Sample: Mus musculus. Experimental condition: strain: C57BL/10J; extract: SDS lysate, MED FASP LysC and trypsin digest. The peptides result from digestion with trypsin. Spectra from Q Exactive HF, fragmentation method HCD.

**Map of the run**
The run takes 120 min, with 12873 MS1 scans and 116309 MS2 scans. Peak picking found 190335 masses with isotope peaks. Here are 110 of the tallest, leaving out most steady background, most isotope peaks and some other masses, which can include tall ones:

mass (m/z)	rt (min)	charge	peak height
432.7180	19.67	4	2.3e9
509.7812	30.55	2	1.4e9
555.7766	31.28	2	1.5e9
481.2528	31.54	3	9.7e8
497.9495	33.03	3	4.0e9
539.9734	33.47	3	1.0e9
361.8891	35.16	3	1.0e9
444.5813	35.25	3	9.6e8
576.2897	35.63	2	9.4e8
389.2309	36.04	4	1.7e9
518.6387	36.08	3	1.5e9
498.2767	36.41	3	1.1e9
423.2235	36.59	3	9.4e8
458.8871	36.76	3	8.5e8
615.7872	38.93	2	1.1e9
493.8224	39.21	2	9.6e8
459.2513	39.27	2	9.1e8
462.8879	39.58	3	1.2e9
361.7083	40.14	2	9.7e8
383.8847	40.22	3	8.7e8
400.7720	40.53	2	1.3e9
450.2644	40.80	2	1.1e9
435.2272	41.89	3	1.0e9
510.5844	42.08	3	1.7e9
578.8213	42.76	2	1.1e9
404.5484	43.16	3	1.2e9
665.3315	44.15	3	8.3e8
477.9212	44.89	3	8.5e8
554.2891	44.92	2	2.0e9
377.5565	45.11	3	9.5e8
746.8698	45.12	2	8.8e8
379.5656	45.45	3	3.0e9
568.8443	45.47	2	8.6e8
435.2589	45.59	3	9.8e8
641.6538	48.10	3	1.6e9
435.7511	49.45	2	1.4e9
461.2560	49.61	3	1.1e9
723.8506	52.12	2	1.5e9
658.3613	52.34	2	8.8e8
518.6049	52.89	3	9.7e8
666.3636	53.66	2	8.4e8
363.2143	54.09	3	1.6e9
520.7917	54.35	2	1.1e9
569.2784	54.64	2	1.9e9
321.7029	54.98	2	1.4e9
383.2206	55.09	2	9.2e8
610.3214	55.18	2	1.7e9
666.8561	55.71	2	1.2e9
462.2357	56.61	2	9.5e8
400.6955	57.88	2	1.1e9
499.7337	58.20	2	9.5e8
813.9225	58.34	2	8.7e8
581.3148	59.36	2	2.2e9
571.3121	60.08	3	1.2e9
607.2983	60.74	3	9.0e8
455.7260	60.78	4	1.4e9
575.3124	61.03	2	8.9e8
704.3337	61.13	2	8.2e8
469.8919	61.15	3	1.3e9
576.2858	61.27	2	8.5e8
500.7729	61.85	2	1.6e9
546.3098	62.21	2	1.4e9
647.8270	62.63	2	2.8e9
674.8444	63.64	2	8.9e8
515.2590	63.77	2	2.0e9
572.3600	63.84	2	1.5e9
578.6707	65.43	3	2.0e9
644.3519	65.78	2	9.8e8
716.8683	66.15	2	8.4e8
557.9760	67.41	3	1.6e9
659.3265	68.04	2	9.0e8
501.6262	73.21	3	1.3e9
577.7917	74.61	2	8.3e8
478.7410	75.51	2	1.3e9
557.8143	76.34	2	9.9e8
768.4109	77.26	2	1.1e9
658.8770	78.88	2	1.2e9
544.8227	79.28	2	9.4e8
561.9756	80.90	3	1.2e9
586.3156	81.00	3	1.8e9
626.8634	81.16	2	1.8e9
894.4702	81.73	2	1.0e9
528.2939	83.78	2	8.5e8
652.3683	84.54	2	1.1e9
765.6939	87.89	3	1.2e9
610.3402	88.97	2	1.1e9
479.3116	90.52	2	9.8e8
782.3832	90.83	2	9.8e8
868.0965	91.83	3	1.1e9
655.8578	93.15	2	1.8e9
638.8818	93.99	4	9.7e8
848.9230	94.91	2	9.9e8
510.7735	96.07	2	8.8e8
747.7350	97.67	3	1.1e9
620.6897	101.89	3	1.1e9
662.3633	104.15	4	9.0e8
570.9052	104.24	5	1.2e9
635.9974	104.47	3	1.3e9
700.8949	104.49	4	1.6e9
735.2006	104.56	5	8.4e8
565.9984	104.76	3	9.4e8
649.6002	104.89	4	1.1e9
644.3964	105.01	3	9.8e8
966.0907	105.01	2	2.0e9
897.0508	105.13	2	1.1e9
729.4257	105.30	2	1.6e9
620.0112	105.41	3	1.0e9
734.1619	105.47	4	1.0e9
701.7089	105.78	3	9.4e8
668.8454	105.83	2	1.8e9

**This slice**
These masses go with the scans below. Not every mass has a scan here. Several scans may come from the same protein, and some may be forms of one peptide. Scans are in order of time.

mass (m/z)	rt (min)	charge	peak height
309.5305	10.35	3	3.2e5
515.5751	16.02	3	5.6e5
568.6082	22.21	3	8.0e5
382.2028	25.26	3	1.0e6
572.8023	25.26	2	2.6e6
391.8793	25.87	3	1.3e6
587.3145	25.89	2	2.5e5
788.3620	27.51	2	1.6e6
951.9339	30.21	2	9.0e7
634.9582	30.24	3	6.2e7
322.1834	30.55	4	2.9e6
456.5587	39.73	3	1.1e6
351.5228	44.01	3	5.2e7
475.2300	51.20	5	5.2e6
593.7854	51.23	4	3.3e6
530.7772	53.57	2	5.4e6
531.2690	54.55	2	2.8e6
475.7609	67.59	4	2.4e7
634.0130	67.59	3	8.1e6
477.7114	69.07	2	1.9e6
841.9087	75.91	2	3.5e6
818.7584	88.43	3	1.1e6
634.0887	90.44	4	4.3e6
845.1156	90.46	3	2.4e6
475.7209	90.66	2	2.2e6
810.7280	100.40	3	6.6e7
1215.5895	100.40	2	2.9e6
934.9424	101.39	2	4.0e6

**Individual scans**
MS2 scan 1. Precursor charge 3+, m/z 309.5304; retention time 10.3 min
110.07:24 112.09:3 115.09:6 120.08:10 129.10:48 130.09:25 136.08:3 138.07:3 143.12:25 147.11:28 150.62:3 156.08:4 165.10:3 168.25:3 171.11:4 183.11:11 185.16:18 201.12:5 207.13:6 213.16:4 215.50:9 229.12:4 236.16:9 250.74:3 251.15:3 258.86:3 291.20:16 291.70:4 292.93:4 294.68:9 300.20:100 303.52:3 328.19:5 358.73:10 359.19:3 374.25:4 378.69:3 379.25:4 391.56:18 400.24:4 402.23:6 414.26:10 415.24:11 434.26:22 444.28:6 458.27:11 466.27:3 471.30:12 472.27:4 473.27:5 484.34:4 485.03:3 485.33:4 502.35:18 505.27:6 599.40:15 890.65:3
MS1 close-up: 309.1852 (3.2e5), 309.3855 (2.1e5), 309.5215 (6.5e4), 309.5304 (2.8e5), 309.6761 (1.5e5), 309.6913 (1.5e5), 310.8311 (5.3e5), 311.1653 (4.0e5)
Best match: VIDPKRAK (confidence 0.95)
Source protein: Heterogeneous nuclear ribonucleoprotein D0 (Hnrnpd, Q60668)
Fragment matches:
112.09	imm R-NH3
129.10	y1-H2O
130.09	y1-NH3
147.11	y1
185.16	a2
201.12	y2-NH3
213.16	b2
229.12	internal ID
300.20	y5 2+
328.19	b3
374.25	y3
414.26	y7 2+
484.34	y4-H2O
502.35	y4
599.40	y5

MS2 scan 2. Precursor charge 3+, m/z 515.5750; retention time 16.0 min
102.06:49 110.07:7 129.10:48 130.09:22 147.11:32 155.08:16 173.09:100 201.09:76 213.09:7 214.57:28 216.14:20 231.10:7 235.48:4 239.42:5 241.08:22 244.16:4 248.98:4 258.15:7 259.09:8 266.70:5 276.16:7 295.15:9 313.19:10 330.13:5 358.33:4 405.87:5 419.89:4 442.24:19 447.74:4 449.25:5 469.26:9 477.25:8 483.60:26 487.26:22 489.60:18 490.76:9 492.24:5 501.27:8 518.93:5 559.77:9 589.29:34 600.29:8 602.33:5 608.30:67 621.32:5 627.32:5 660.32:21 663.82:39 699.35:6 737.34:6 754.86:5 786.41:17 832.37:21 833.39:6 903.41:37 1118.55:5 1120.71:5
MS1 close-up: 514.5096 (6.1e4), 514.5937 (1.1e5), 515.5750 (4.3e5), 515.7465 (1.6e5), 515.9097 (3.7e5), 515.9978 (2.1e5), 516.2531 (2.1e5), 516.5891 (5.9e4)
Best match: AEEPSKAGDAPSEEK (confidence 0.99)
Source protein: Neuromodulin (Gap43, P06837)
Fragment matches:
102.06	imm E
129.10	y1-H2O
130.09	y1-NH3
147.11	y1
173.09	a2
201.09	b2
216.14	internal SK
231.10	internal EE-CO
241.08	internal EE-H2O
258.15	y2-H2O
259.09	internal EE
276.16	y2
295.15	y5 2+
313.19	internal PSK
330.13	b3
405.87	y12 3+
559.77	y11 2+
589.29	y5
608.30	y12 2+
660.32	y6
663.82	y13-H2O 2+
737.34	y14 2+
832.37	y8
903.41	y9
1118.55	y11

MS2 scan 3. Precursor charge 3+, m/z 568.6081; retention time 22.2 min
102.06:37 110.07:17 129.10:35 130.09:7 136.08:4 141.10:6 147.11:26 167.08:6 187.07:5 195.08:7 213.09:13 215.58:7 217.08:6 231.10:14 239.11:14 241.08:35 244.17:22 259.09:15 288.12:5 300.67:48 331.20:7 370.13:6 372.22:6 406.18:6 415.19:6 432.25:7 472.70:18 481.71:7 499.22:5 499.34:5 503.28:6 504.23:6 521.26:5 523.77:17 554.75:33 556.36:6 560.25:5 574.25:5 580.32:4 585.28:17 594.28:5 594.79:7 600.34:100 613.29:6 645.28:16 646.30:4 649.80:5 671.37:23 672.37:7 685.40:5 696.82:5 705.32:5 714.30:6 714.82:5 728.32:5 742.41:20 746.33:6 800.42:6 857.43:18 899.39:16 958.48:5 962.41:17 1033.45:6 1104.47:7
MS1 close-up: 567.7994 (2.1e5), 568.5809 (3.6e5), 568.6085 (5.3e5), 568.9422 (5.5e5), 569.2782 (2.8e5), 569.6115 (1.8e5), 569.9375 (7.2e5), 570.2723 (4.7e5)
Best match: KEGDGSATTDAAPATSPK (confidence 0.99)
Source protein: Neuromodulin (Gap43, P06837)
Fragment matches:
102.06	imm E
129.10	y1-H2O
130.09	y1-NH3
147.11	y1
187.07	internal EG
217.08	internal TD
244.17	y2
288.12	internal TDA
300.67	y6 2+
331.20	y3
415.19	b9-H2O 2+
432.25	y4
472.70	b10-H2O 2+
481.71	b10 2+
503.28	y5
521.26	y11-H2O 2+
574.25	b6
600.34	y6
645.28	b7
671.37	y7
728.32	b8-H2O
742.41	y8
746.33	b8
857.43	y9
958.48	y10
962.41	b10
1033.45	b11
1104.47	b12

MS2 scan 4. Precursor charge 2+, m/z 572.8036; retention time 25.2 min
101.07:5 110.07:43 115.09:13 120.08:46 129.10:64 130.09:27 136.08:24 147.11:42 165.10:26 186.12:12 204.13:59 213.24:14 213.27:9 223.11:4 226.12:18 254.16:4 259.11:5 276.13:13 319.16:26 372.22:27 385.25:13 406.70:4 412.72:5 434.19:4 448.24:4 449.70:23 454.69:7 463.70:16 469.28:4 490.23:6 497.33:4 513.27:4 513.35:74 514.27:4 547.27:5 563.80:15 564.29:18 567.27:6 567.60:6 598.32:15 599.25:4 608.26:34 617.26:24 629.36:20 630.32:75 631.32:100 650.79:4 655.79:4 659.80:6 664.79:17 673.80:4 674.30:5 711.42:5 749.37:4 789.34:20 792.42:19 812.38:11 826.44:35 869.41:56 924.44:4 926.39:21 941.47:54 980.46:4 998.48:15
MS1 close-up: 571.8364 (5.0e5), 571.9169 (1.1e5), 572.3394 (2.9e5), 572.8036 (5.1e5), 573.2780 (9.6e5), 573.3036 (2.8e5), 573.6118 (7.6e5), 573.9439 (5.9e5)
Best match: RLAQELDDGK (confidence 0.99)
Source protein: Phosphoacetylglucosamine mutase (Pgm3, Q9CYR6)
Fragment matches:
101.07	imm Q
129.10	y1-H2O
130.09	y1-NH3
147.11	y1
186.12	y2-H2O
204.13	y2
319.16	y3
434.19	y4
469.28	b4
547.27	y5
563.80	precursor-H2O 2+
564.29	precursor-NH3 2+
598.32	b5
711.42	b6
826.44	b7
924.44	b8-NH3
941.47	b8
998.48	b9

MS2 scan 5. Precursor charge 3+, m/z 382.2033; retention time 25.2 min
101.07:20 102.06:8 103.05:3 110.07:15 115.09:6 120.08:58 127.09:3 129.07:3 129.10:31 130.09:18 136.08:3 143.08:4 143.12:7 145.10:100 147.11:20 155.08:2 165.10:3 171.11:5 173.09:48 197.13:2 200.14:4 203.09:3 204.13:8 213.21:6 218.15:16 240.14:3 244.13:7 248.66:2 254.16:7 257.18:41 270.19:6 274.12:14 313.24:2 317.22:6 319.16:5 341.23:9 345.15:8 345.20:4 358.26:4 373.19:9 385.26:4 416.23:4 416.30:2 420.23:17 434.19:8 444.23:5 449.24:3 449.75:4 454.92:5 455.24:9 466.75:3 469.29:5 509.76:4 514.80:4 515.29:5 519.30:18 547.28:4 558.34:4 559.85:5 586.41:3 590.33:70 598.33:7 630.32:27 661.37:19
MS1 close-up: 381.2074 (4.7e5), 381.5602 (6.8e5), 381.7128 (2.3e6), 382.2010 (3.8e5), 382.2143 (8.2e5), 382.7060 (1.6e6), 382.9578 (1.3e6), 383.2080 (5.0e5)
The same neutral mass as scan 4, in a different charge state and at about the same time. The peaks in common include that scan's b4, b5, y1, y2, y3, y4 and y5.
Best match: RLAQELDDGK (confidence 0.90)
Source protein: Phosphoacetylglucosamine mutase (Pgm3, Q9CYR6)
Fragment matches:
101.07	imm Q
102.06	imm E
127.09	b2-NH3 2+
129.10	y1-H2O
130.09	y1-NH3
147.11	y1
204.13	y2
270.19	b2
313.24	a3
319.16	y3
341.23	b3
434.19	y4
469.29	b4
547.28	y5
598.33	b5
Probably co-isolated: TAAVCVAK/2 at m/z 381.71, with b2 173.09, y2 218.15, b3 244.13, y3 317.22, y4 420.23, y5 519.30, y6 590.33, y7 661.37

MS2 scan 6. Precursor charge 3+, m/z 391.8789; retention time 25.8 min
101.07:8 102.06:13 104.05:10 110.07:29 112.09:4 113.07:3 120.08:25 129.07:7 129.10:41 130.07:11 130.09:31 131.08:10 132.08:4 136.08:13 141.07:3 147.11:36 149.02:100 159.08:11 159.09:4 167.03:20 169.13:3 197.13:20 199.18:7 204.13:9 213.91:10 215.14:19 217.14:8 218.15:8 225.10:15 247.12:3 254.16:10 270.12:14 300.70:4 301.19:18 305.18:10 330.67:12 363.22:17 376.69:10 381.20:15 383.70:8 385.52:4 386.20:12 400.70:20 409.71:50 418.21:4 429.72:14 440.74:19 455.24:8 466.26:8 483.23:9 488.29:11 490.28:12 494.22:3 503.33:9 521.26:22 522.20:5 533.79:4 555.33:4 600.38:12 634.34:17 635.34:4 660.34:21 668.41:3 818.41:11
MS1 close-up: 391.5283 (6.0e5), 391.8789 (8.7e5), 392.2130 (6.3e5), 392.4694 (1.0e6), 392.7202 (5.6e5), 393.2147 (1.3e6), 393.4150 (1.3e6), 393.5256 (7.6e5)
Best match: ELLGTGDNRAK (confidence 0.98)
Source protein: Proenkephalin-A (Penk, P22005)
Fragment matches:
102.06	a1
112.09	imm R-NH3
129.10	y1-H2O
130.09	y1-NH3
147.11	y1
215.14	a2
218.15	y2
330.67	y6 2+
381.20	y7 2+
386.20	precursor-NH3 3+
400.70	y8-H2O 2+
409.71	y8 2+
466.26	y9 2+
488.29	y4
660.34	y6
818.41	y8

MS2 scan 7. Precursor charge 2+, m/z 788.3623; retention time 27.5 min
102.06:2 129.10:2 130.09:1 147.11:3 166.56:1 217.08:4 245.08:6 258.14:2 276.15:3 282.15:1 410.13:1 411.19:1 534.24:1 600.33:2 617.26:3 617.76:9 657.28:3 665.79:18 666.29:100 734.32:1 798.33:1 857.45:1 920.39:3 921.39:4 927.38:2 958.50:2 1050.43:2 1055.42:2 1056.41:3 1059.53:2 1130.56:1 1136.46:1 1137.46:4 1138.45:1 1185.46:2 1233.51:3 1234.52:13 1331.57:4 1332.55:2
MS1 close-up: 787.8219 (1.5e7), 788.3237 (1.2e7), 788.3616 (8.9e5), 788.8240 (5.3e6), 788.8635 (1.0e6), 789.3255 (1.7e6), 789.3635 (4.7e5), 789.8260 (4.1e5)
Against scan 3, this peptide measures about 128.09 Da lighter. The peaks in common include that scan's y1, y6, y9 and y10.
Best match: EGDGSATTDAAPATSPK (confidence 0.90)
Source protein: Neuromodulin (Gap43, P06837)
Fragment matches:
102.06	a1
129.10	y1-H2O
130.09	y1-NH3
147.11	y1
600.33	y6
857.45	y9
958.50	y10
1055.42	b12-H2O
1059.53	y11
1130.56	y12
1332.55	b15

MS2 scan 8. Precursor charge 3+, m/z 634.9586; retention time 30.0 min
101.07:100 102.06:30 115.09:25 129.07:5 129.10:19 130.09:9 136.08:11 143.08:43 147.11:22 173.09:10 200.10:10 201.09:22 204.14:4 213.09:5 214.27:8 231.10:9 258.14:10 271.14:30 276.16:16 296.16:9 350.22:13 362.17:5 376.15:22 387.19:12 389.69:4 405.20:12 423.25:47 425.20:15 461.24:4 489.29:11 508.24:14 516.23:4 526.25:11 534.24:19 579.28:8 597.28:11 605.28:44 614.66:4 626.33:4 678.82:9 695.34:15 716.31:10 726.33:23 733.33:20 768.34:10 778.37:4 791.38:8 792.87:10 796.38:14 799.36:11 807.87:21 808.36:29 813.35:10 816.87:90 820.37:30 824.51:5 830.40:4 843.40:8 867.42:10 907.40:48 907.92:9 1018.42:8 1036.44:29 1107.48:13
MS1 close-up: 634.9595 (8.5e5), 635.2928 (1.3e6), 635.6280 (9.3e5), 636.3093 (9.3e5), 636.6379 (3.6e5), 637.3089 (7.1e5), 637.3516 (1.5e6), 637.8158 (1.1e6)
Best match: AAQPPTETAESSQAEEEK (confidence 0.99)
Source protein: Neuromodulin (Gap43, P06837)
Fragment matches:
101.07	imm Q
102.06	imm E
115.09	a2
129.10	y1-H2O
130.09	y1-NH3
143.08	b2
147.11	y1
173.09	internal TA
200.10	internal AQ
201.09	internal AE
213.09	internal TE-H2O
231.10	internal TE
258.14	y2-H2O
271.14	b3
276.16	y2
296.16	internal PPT
387.19	y3-H2O
405.20	y3
425.20	internal PPTE
516.23	y4-H2O
526.25	internal PPTET
534.24	y4
597.28	internal PPTETA
605.28	y5
695.34	b7
716.31	y6-NH3
733.33	y6
768.34	y14 2+
778.37	b8-H2O
796.38	b8
807.87	y15-H2O 2+
808.36	y15-H2O 2+ M+1
816.87	y15 2+
820.37	y7
867.42	b9
907.40	y8
1036.44	y9
1107.48	y10

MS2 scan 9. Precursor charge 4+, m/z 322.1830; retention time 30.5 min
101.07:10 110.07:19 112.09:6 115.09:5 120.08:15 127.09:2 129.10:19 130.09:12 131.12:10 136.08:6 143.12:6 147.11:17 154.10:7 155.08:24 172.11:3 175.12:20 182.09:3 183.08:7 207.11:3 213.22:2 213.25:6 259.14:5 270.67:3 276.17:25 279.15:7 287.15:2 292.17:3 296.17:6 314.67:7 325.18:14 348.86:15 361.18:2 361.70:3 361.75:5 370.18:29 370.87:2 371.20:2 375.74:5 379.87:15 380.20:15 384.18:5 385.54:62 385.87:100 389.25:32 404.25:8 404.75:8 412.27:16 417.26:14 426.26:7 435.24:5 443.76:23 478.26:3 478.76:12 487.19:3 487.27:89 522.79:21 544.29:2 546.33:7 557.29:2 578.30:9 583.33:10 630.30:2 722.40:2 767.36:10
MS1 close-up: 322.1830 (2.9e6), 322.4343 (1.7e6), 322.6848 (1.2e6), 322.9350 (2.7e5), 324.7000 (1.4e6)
Best match: IQASFRGHITR (confidence 0.99)
Source protein: Neuromodulin (Gap43, P06837)
Fragment matches:
101.07	imm Q
110.07	imm H
112.09	imm R-NH3
120.08	imm F
175.12	y1
259.14	y2-NH3
276.17	y2
292.17	y5 2+
296.17	y7 3+
325.18	y8 3+
348.86	y9 3+
361.70	y6-NH3 2+
389.25	y3
435.24	y7-NH3 2+
443.76	y7 2+
478.26	y8-H2O 2+
478.76	y8-NH3 2+
487.27	y8 2+
522.79	y9 2+
578.30	y10-NH3 2+
583.33	y5
722.40	y6-NH3

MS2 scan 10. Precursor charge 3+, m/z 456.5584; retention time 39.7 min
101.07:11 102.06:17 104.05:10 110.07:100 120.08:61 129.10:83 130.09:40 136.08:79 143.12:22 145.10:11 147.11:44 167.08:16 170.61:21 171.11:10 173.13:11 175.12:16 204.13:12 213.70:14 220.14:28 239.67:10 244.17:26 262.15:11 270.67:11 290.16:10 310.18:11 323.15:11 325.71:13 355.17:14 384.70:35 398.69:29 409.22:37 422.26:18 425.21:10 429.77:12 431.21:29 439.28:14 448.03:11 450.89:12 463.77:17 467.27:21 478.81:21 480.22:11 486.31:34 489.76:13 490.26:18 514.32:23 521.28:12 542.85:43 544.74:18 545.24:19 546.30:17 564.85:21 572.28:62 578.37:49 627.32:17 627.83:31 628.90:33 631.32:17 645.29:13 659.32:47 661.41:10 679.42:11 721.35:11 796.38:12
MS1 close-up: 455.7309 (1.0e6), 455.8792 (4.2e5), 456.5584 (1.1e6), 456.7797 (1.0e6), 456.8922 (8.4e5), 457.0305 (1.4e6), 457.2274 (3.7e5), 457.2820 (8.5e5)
Best match: LREMEHYFSR (confidence 0.99)
Source protein: Phosphoacetylglucosamine mutase (Pgm3, Q9CYR6)
Fragment matches:
102.06	imm E
104.05	imm M
110.07	imm H
120.08	imm F
136.08	imm Y
175.12	y1
262.15	y2
355.17	y5 2+
398.69	b6 2+
409.22	y3
480.22	b7 2+
545.24	b8-NH3 2+
572.28	y4
631.32	a5
659.32	b5
796.38	b6

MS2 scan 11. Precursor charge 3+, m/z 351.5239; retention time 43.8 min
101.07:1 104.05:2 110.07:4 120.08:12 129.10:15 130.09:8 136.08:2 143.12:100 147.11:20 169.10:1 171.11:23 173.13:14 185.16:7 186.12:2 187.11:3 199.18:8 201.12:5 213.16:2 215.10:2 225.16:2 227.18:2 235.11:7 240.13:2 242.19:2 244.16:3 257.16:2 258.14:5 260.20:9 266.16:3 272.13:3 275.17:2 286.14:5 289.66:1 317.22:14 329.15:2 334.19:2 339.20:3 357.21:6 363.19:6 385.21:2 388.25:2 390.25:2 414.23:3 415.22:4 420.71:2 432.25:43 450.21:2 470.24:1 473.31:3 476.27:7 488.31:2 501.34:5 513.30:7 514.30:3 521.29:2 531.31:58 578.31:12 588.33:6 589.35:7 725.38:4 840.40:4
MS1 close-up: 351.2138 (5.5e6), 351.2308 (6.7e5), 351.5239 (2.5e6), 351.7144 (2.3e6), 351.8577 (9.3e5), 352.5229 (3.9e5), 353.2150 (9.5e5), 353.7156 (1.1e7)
Best match: IVDFGMSRK (confidence 0.99)
Source protein: Serine/threonine-protein kinase 17B (Stk17b, Q8BG48)
Fragment matches:
104.05	imm M
120.08	imm F
129.10	y1-H2O
130.09	y1-NH3
147.11	y1
185.16	a2
213.16	b2
289.66	y5 2+
363.19	y6 2+
390.25	y3
420.71	y7 2+
470.24	y8 2+
521.29	y4
578.31	y5
725.38	y6
840.40	y7

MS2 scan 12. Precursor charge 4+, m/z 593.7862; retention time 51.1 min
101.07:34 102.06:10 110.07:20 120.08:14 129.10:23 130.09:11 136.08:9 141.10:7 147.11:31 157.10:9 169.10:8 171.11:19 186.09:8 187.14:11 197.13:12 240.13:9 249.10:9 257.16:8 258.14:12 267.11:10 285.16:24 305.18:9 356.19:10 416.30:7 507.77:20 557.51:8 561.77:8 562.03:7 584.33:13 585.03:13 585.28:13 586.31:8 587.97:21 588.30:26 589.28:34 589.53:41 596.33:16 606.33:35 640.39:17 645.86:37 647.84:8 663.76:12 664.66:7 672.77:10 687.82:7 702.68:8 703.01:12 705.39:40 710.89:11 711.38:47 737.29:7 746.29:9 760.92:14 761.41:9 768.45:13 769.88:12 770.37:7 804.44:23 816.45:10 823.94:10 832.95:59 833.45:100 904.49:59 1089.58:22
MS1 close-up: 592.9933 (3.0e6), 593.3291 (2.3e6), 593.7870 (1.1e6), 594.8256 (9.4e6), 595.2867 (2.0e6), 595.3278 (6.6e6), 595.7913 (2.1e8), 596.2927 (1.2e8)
Best match: EHDYRDEHFDFIQSHIRK (confidence 0.90)
Source protein: Cytoplasmic dynein 1 light intermediate chain 1 (Dync1li1, Q8R1Q8)
Fragment matches:
101.07	imm Q
102.06	a1
110.07	imm H
120.08	imm F
129.10	y1-H2O
130.09	y1-NH3
136.08	imm Y
147.11	y1
249.10	b2-H2O
267.11	b2
416.30	y3
589.28	precursor-H2O 4+
589.53	precursor-NH3 4+
640.39	y5
645.86	y10 2+
663.76	b10-H2O 2+
672.77	b10 2+
702.68	y16 3+
703.01	y16 3+ M+1
737.29	b11-H2O 2+
746.29	b11 2+
768.45	y6

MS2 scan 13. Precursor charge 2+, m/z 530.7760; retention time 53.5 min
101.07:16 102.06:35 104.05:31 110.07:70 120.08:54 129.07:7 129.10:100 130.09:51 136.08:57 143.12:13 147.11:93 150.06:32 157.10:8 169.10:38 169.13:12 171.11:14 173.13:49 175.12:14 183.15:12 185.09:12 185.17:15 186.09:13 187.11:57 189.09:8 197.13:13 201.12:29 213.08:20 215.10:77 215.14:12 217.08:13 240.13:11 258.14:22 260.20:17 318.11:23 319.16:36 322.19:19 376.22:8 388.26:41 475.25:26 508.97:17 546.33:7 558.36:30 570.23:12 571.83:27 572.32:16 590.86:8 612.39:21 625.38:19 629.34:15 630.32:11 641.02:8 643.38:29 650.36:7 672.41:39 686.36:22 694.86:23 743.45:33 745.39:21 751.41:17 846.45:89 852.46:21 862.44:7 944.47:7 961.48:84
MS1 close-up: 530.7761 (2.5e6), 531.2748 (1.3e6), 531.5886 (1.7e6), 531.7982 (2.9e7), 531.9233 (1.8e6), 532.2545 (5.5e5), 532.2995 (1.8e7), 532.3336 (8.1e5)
Best match: VDCANGIGALK (confidence 0.99)
Source protein: Phosphoacetylglucosamine mutase (Pgm3, Q9CYR6)
Fragment matches:
129.10	y1-H2O
130.09	y1-NH3
147.11	y1
187.11	a2
215.10	b2
260.20	y2
318.11	b3
388.26	y4
558.36	y6
672.41	y7
743.45	y8
846.45	y9
961.48	y10

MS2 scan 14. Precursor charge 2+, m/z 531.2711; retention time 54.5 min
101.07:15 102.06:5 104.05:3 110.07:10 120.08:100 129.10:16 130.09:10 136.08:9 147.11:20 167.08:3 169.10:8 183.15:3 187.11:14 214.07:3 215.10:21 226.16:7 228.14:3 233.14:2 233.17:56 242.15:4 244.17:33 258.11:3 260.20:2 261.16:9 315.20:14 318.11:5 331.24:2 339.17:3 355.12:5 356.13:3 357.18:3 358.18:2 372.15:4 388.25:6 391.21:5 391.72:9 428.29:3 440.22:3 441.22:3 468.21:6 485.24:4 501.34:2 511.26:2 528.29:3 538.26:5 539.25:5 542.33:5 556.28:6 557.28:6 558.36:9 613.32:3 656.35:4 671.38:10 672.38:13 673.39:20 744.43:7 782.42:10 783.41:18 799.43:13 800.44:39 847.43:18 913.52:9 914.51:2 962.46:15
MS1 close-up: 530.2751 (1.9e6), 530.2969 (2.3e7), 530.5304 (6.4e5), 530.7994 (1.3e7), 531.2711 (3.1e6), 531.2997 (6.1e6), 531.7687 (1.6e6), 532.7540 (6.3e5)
Compared with scan 13, the neutral mass is about 0.99 Da heavier. Shared peaks include that scan's b2, b3, y1, y2, y4 and y6. Shifted by that mass: scan 13's y7 to 673.39, y8 to 744.43, y9 to 847.43, y10 to 962.46.
Best match: VDCAN[Deamidated]GIGALK (confidence 0.99)
Source protein: Phosphoacetylglucosamine mutase (Pgm3, Q9CYR6)
Fragment matches:
129.10	y1-H2O
130.09	y1-NH3
147.11	y1
187.11	a2
215.10	b2
228.14	internal GIG
242.15	internal IGA
260.20	y2
318.11	b3
331.24	y3
388.25	y4
501.34	y5
558.36	y6
673.39	y7
744.43	y8
847.43	y9
962.46	y10

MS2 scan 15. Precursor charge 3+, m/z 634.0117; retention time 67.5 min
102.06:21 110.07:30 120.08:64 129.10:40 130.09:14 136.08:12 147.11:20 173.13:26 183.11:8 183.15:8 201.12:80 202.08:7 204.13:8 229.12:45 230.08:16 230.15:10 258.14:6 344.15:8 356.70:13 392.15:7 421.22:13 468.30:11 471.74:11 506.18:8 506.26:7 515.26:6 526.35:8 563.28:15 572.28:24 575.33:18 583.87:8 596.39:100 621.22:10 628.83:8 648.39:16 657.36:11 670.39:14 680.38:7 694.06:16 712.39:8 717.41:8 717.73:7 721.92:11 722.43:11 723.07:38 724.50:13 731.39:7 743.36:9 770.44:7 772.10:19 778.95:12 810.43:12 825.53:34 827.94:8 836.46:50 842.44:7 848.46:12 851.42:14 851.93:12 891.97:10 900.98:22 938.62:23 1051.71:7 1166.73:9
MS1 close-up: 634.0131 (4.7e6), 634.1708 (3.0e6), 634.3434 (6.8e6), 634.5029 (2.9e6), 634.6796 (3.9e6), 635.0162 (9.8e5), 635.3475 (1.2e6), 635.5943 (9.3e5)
Best match: VEDNFEDIITKPPVRK (confidence 0.99)
Source protein: Cytoplasmic dynein 1 light intermediate chain 1 (Dync1li1, Q8R1Q8)
Fragment matches:
102.06	imm E
120.08	imm F
129.10	y1-H2O
130.09	y1-NH3
147.11	y1
201.12	a2
202.08	internal DN-CO
229.12	b2
230.08	internal DN
230.15	internal TK
344.15	b3
392.15	internal FED
526.35	y9 2+
583.87	y10 2+
596.39	y5
648.39	y11 2+
721.92	y12 2+
722.43	y12 2+ M+1
770.44	y13-NH3 2+
778.95	y13 2+
825.53	y7
827.94	y14-NH3 2+
836.46	y14 2+
891.97	y15-H2O 2+
900.98	y15 2+
938.62	y8
1051.71	y9
1166.73	y10

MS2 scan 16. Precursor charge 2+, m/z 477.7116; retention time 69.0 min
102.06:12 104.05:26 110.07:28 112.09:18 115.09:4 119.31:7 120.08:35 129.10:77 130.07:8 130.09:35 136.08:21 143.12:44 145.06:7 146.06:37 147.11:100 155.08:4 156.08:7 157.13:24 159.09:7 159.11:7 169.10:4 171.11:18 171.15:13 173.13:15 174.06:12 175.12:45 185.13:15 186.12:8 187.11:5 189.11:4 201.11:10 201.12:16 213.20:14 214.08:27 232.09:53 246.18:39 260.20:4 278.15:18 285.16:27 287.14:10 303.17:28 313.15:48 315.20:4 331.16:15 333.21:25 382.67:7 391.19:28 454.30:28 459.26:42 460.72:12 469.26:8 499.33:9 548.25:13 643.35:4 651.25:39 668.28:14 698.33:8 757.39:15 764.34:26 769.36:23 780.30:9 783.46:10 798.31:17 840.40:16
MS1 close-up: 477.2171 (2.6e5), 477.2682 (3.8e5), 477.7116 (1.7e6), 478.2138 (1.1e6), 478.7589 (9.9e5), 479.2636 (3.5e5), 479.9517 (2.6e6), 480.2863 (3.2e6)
Best match: [Acetyl]-MLCCMRR (confidence 0.80)
Source protein: Neuromodulin (Gap43, P06837), if the peptide is right
Fragment matches:
104.05	imm M
112.09	imm R-NH3
146.06	a1
174.06	b1
175.12	y1
287.14	b2
382.67	y6-NH3 2+
391.19	y6 2+
548.25	y4-NH3
651.25	y5-NH3
668.28	y5
764.34	y6-NH3
780.30	b6

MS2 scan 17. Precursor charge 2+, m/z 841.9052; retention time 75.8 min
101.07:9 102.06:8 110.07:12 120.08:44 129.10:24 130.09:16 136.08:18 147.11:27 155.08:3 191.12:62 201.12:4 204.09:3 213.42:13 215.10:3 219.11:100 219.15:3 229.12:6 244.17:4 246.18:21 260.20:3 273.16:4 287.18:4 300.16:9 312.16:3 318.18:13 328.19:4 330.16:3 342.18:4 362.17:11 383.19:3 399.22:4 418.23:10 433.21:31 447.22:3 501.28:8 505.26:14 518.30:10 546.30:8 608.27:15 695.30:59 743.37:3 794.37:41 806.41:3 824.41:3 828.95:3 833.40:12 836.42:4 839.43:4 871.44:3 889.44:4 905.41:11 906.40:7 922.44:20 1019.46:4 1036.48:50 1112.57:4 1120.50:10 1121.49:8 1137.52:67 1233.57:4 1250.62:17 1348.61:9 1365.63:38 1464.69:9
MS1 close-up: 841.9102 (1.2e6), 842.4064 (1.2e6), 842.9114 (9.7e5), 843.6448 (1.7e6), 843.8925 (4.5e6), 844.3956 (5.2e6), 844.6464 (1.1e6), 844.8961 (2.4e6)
Best match: AFVDLTNQVSCSGDVK (confidence 0.99)
Source protein: Phosphoacetylglucosamine mutase (Pgm3, Q9CYR6)
Fragment matches:
101.07	imm Q
120.08	imm F
129.10	y1-H2O
130.09	y1-NH3
147.11	y1
191.12	a2
201.12	internal DL-CO
215.10	internal VD
219.11	b2
229.12	internal DL
246.18	y2
312.16	internal DLT-H2O
318.18	b3
328.19	internal VDL
330.16	internal DLT
342.18	internal NQV
362.17	internal FVD
418.23	y4
433.21	b4
505.26	y5
518.30	a5
546.30	b5
608.27	y6
695.30	y7
743.37	b7-H2O
794.37	y8
833.40	precursor-NH3 2+
889.44	b8
905.41	y9-NH3
922.44	y9
1036.48	y10
1120.50	y11-NH3
1137.52	y11
1233.57	y12-NH3
1250.62	y12
1348.61	y13-NH3
1365.63	y13
1464.69	y14

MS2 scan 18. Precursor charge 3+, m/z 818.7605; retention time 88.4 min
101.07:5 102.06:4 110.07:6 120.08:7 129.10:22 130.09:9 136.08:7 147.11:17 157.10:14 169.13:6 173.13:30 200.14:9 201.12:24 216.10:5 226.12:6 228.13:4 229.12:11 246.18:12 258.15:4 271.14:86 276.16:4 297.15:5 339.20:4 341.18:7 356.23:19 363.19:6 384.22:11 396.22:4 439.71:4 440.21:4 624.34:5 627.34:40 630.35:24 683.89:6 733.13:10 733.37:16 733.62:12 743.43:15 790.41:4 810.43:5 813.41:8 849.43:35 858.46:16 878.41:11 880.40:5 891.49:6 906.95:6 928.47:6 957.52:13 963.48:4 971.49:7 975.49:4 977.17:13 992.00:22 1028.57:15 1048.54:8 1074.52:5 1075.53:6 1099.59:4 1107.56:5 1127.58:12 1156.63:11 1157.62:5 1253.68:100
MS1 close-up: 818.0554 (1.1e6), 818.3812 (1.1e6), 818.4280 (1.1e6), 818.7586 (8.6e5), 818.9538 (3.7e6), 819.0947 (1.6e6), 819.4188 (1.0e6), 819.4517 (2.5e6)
Best match: TVSALGLDPSGARLVTGGYDYDVK (confidence 0.90)
Source protein: WD repeat-containing protein 70 (Wdr70, Q3TWF6)
Fragment matches:
129.10	y1-H2O
130.09	y1-NH3
136.08	imm Y
147.11	y1
173.13	a2
201.12	b2
216.10	internal SGA
246.18	y2
258.15	internal VSA
341.18	b4-H2O
849.43	y16 2+
906.95	y17 2+
963.48	y18 2+
992.00	y19 2+
1048.54	y20 2+
1075.53	y21-NH3 2+
1127.58	y22 2+
Probably co-isolated: GVNLPGAAVDLPAVSEK/2 at m/z 818.95, with b2 157.10, b3 271.14, y2 276.16, y3 363.19, b4 384.22, y6 630.35, y7 743.43, y8 858.46, y9 957.52, y10 1028.57, y12 1156.63, y13 1253.68

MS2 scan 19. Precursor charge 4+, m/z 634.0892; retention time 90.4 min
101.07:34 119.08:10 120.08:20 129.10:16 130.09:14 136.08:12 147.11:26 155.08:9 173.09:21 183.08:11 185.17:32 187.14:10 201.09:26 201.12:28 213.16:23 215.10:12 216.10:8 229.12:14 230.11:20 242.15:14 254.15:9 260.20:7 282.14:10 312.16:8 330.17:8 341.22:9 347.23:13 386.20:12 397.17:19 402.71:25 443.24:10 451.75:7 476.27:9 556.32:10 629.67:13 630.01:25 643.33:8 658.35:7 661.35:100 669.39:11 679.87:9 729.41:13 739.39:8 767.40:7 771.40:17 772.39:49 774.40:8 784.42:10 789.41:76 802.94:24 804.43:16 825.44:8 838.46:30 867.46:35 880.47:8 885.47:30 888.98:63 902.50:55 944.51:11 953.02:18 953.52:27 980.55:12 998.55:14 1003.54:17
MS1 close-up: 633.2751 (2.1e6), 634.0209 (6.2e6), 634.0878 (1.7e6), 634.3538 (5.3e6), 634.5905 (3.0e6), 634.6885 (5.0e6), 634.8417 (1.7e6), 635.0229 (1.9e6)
Best match: EAVDLTQTAFVVIARDTRPSSEK (confidence 0.90)
Source protein: Phosphoacetylglucosamine mutase (Pgm3, Q9CYR6)
Fragment matches:
101.07	imm Q
120.08	imm F
129.10	y1-H2O
130.09	y1-NH3
147.11	y1
173.09	a2
183.08	b2-H2O
201.09	b2
282.14	b3-H2O
312.16	internal DLT-H2O
330.17	internal DLT
397.17	b4-H2O
402.71	y7 2+
679.87	y12 2+
729.41	y13 2+
802.94	y14 2+
804.43	y7
838.46	y15 2+
880.47	y16-NH3 2+
888.98	y16 2+
944.51	y17-NH3 2+
953.02	y17 2+
953.52	y17 2+ M+1
1003.54	y18 2+
Probably co-isolated: VLQSQLDTLLQGQESIK/3 at m/z 634.02, with b2 213.16, y2 260.20, b3 341.22, y3 347.23, y4 476.27, y6 661.35, b7 784.42, y7 789.41, b8 885.47, y8 902.50, b9 998.55

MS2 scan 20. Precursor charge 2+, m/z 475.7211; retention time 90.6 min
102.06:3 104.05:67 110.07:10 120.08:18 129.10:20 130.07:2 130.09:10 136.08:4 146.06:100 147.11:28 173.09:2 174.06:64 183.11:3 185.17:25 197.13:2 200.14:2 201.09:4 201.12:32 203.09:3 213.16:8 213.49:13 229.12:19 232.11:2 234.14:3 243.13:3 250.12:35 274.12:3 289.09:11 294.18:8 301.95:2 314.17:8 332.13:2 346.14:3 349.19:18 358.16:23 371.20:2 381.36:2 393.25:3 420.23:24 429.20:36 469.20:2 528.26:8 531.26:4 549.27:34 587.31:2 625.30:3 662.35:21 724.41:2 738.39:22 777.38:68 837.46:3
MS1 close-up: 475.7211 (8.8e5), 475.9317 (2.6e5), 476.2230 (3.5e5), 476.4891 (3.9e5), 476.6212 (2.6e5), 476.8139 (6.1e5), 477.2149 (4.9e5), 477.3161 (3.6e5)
Best match: [Acetyl]-MDLEAVCK (confidence 0.99)
Source protein: Phosphoacetylglucosamine mutase (Pgm3, Q9CYR6)
Fragment matches:
102.06	imm E
104.05	imm M
129.10	y1-H2O
130.09	y1-NH3
146.06	a1
147.11	y1
173.09	internal EA-CO
174.06	b1
201.09	internal EA
201.12	internal DL-CO
203.09	internal VC
229.12	internal DL
232.11	y2-H2O
243.13	internal LE
250.12	y2
274.12	internal AVC
289.09	b2
314.17	internal LEA
349.19	y3
358.16	internal DLE
420.23	y4
429.20	internal DLEA
531.26	y5-H2O
549.27	y5
662.35	y6
777.38	y7

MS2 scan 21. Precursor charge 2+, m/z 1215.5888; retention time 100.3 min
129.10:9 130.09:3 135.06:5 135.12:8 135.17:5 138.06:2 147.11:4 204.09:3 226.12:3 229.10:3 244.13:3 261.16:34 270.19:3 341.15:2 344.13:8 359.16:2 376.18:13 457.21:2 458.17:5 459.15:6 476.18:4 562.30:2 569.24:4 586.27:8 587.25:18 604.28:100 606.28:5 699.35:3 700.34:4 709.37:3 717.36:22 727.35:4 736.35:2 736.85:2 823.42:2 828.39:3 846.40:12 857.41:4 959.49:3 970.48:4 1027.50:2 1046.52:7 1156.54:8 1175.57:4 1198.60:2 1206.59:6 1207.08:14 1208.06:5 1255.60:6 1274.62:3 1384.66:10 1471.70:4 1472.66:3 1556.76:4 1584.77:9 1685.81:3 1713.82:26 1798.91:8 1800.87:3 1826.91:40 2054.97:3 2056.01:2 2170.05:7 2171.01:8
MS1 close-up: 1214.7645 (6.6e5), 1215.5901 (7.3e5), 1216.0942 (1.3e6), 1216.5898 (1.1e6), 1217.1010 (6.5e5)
Best match: IREYFGGFGEVESIELPMDNK (confidence 0.99)
Source protein: Heterogeneous nuclear ribonucleoprotein D0 (Hnrnpd, Q60668)
Fragment matches:
129.10	y1-H2O
130.09	y1-NH3
147.11	y1
229.10	internal PM
244.13	y2-NH3
261.16	y2
270.19	b2
344.13	internal PMD
359.16	y3-NH3
376.18	y3
457.21	internal LPMD
458.17	internal PMDN
562.30	b4
586.27	y5-H2O
587.25	y5-NH3
604.28	y5
699.35	y6-H2O
700.34	y6-NH3
709.37	b5
717.36	y6
727.35	b13-H2O 2+
736.35	b13 2+
736.85	b13 2+ M+1
823.42	b7
828.39	y7-H2O
846.40	y7
857.41	b15 2+
959.49	y8
970.48	b8
1027.50	b9
1046.52	y9
1156.54	b10
1175.57	y10
1206.59	precursor-H2O 2+
1207.08	precursor-NH3 2+
1255.60	b11
1274.62	y11
1384.66	b12
1471.70	b13
1584.77	b14
1713.82	b15
1798.91	a16
1826.91	b16
2054.97	b18
2170.05	b19

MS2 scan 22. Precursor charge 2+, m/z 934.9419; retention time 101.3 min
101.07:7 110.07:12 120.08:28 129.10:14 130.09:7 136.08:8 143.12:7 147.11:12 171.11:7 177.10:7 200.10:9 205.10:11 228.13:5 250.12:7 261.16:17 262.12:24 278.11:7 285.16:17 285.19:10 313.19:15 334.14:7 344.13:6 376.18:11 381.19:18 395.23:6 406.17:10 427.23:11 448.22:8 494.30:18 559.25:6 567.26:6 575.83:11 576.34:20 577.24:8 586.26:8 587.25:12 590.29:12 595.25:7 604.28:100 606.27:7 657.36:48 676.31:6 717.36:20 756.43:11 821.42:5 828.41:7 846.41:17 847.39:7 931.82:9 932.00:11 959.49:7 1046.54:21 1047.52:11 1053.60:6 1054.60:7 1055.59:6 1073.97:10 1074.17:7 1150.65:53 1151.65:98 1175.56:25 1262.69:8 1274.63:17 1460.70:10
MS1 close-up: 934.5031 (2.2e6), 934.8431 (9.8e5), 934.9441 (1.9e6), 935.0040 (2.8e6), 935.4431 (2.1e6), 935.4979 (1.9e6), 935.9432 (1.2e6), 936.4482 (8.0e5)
Relative to scan 21, the neutral mass is about 561.29 Da lighter. Shared peaks include that scan's y2, y3, y5, y6, y7, y8, y10 and y11. Moved by the same mass: that scan's b7 to 262.12 (b3 here), b10 to 595.25 (b6 here).
Best match: FGGFGEVESIELPMDNK (confidence 0.99)
Source protein: Heterogeneous nuclear ribonucleoprotein D0 (Hnrnpd, Q60668)
Fragment matches:
120.08	imm F
129.10	y1-H2O
130.09	y1-NH3
147.11	y1
177.10	a2
205.10	b2
261.16	y2
262.12	b3
334.14	internal FGE
344.13	internal PMD
376.18	y3
567.26	a6
577.24	b6-H2O
586.26	y5-H2O
587.25	y5-NH3
595.25	b6
604.28	y5
676.31	b7-H2O
717.36	y6
846.41	y7
959.49	y8
1175.56	y10
1274.63	y11
1460.70	y13

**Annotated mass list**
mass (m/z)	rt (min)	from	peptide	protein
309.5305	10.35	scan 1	VIDPKRAK	Hnrnpd
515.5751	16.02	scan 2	AEEPSKAGDAPSEEK	Gap43
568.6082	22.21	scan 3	KEGDGSATTDAAPATSPK	Gap43
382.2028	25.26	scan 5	RLAQELDDGK	Pgm3
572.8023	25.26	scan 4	RLAQELDDGK	Pgm3
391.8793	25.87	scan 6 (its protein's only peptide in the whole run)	ELLGTGDNRAK	Penk (rests on one peptide)
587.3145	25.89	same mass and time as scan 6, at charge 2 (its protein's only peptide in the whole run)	ELLGTGDNRAK	Penk (rests on one peptide)
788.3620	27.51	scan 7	EGDGSATTDAAPATSPK	Gap43
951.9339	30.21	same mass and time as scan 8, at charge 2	AAQPPTETAESSQAEEEK	Gap43
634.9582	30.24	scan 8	AAQPPTETAESSQAEEEK	Gap43
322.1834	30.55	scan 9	IQASFRGHITR	Gap43
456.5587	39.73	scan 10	LREMEHYFSR	Pgm3
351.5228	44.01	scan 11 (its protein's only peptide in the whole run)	IVDFGMSRK	Stk17b (rests on one peptide)
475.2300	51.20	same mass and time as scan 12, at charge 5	EHDYRDEHFDFIQSHIRK	Dync1li1
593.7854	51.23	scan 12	EHDYRDEHFDFIQSHIRK	Dync1li1
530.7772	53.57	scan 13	VDCANGIGALK	Pgm3
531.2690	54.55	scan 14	VDCAN[Deamidated]GIGALK	Pgm3
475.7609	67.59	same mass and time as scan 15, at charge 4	VEDNFEDIITKPPVRK	Dync1li1
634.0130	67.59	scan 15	VEDNFEDIITKPPVRK	Dync1li1
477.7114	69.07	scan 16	[Acetyl]-MLCCMRR (uncertain)	Gap43, if the peptide is right
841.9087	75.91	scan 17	AFVDLTNQVSCSGDVK	Pgm3
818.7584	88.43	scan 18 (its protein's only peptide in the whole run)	TVSALGLDPSGARLVTGGYDYDVK	Wdr70 (rests on one peptide)
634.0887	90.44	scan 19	EAVDLTQTAFVVIARDTRPSSEK	Pgm3
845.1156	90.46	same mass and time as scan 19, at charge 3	EAVDLTQTAFVVIARDTRPSSEK	Pgm3
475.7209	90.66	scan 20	[Acetyl]-MDLEAVCK	Pgm3
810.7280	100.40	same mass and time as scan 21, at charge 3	IREYFGGFGEVESIELPMDNK	Hnrnpd
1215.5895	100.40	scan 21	IREYFGGFGEVESIELPMDNK	Hnrnpd
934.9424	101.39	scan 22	FGGFGEVESIELPMDNK	Hnrnpd

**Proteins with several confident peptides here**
- Scans 1, 21 and 22: 3 peptides of Heterogeneous nuclear ribonucleoprotein D0 (Hnrnpd, Q60668). These scans cover residues 166-173 and 198-218 of its 355 residues.
- Scans 2, 3, 7, 8 and 9: 5 peptides of Neuromodulin (Gap43, P06837). These scans cover residues 38-48, 81-113 and 182-199 of its 227 residues. Scan 16 may belong here too.
- Scans 4, 5, 10, 13, 14, 17, 19 and 20: 6 peptides of Phosphoacetylglucosamine mutase (Pgm3, Q9CYR6). These scans cover residues 1-8, 113-135, 190-205, 210-230 and 389-398 of its 542 residues.
- Scans 12 and 15: 2 peptides of Cytoplasmic dynein 1 light intermediate chain 1 (Dync1li1, Q8R1Q8). These scans cover residues 256-273 and 345-360 of its 523 residues.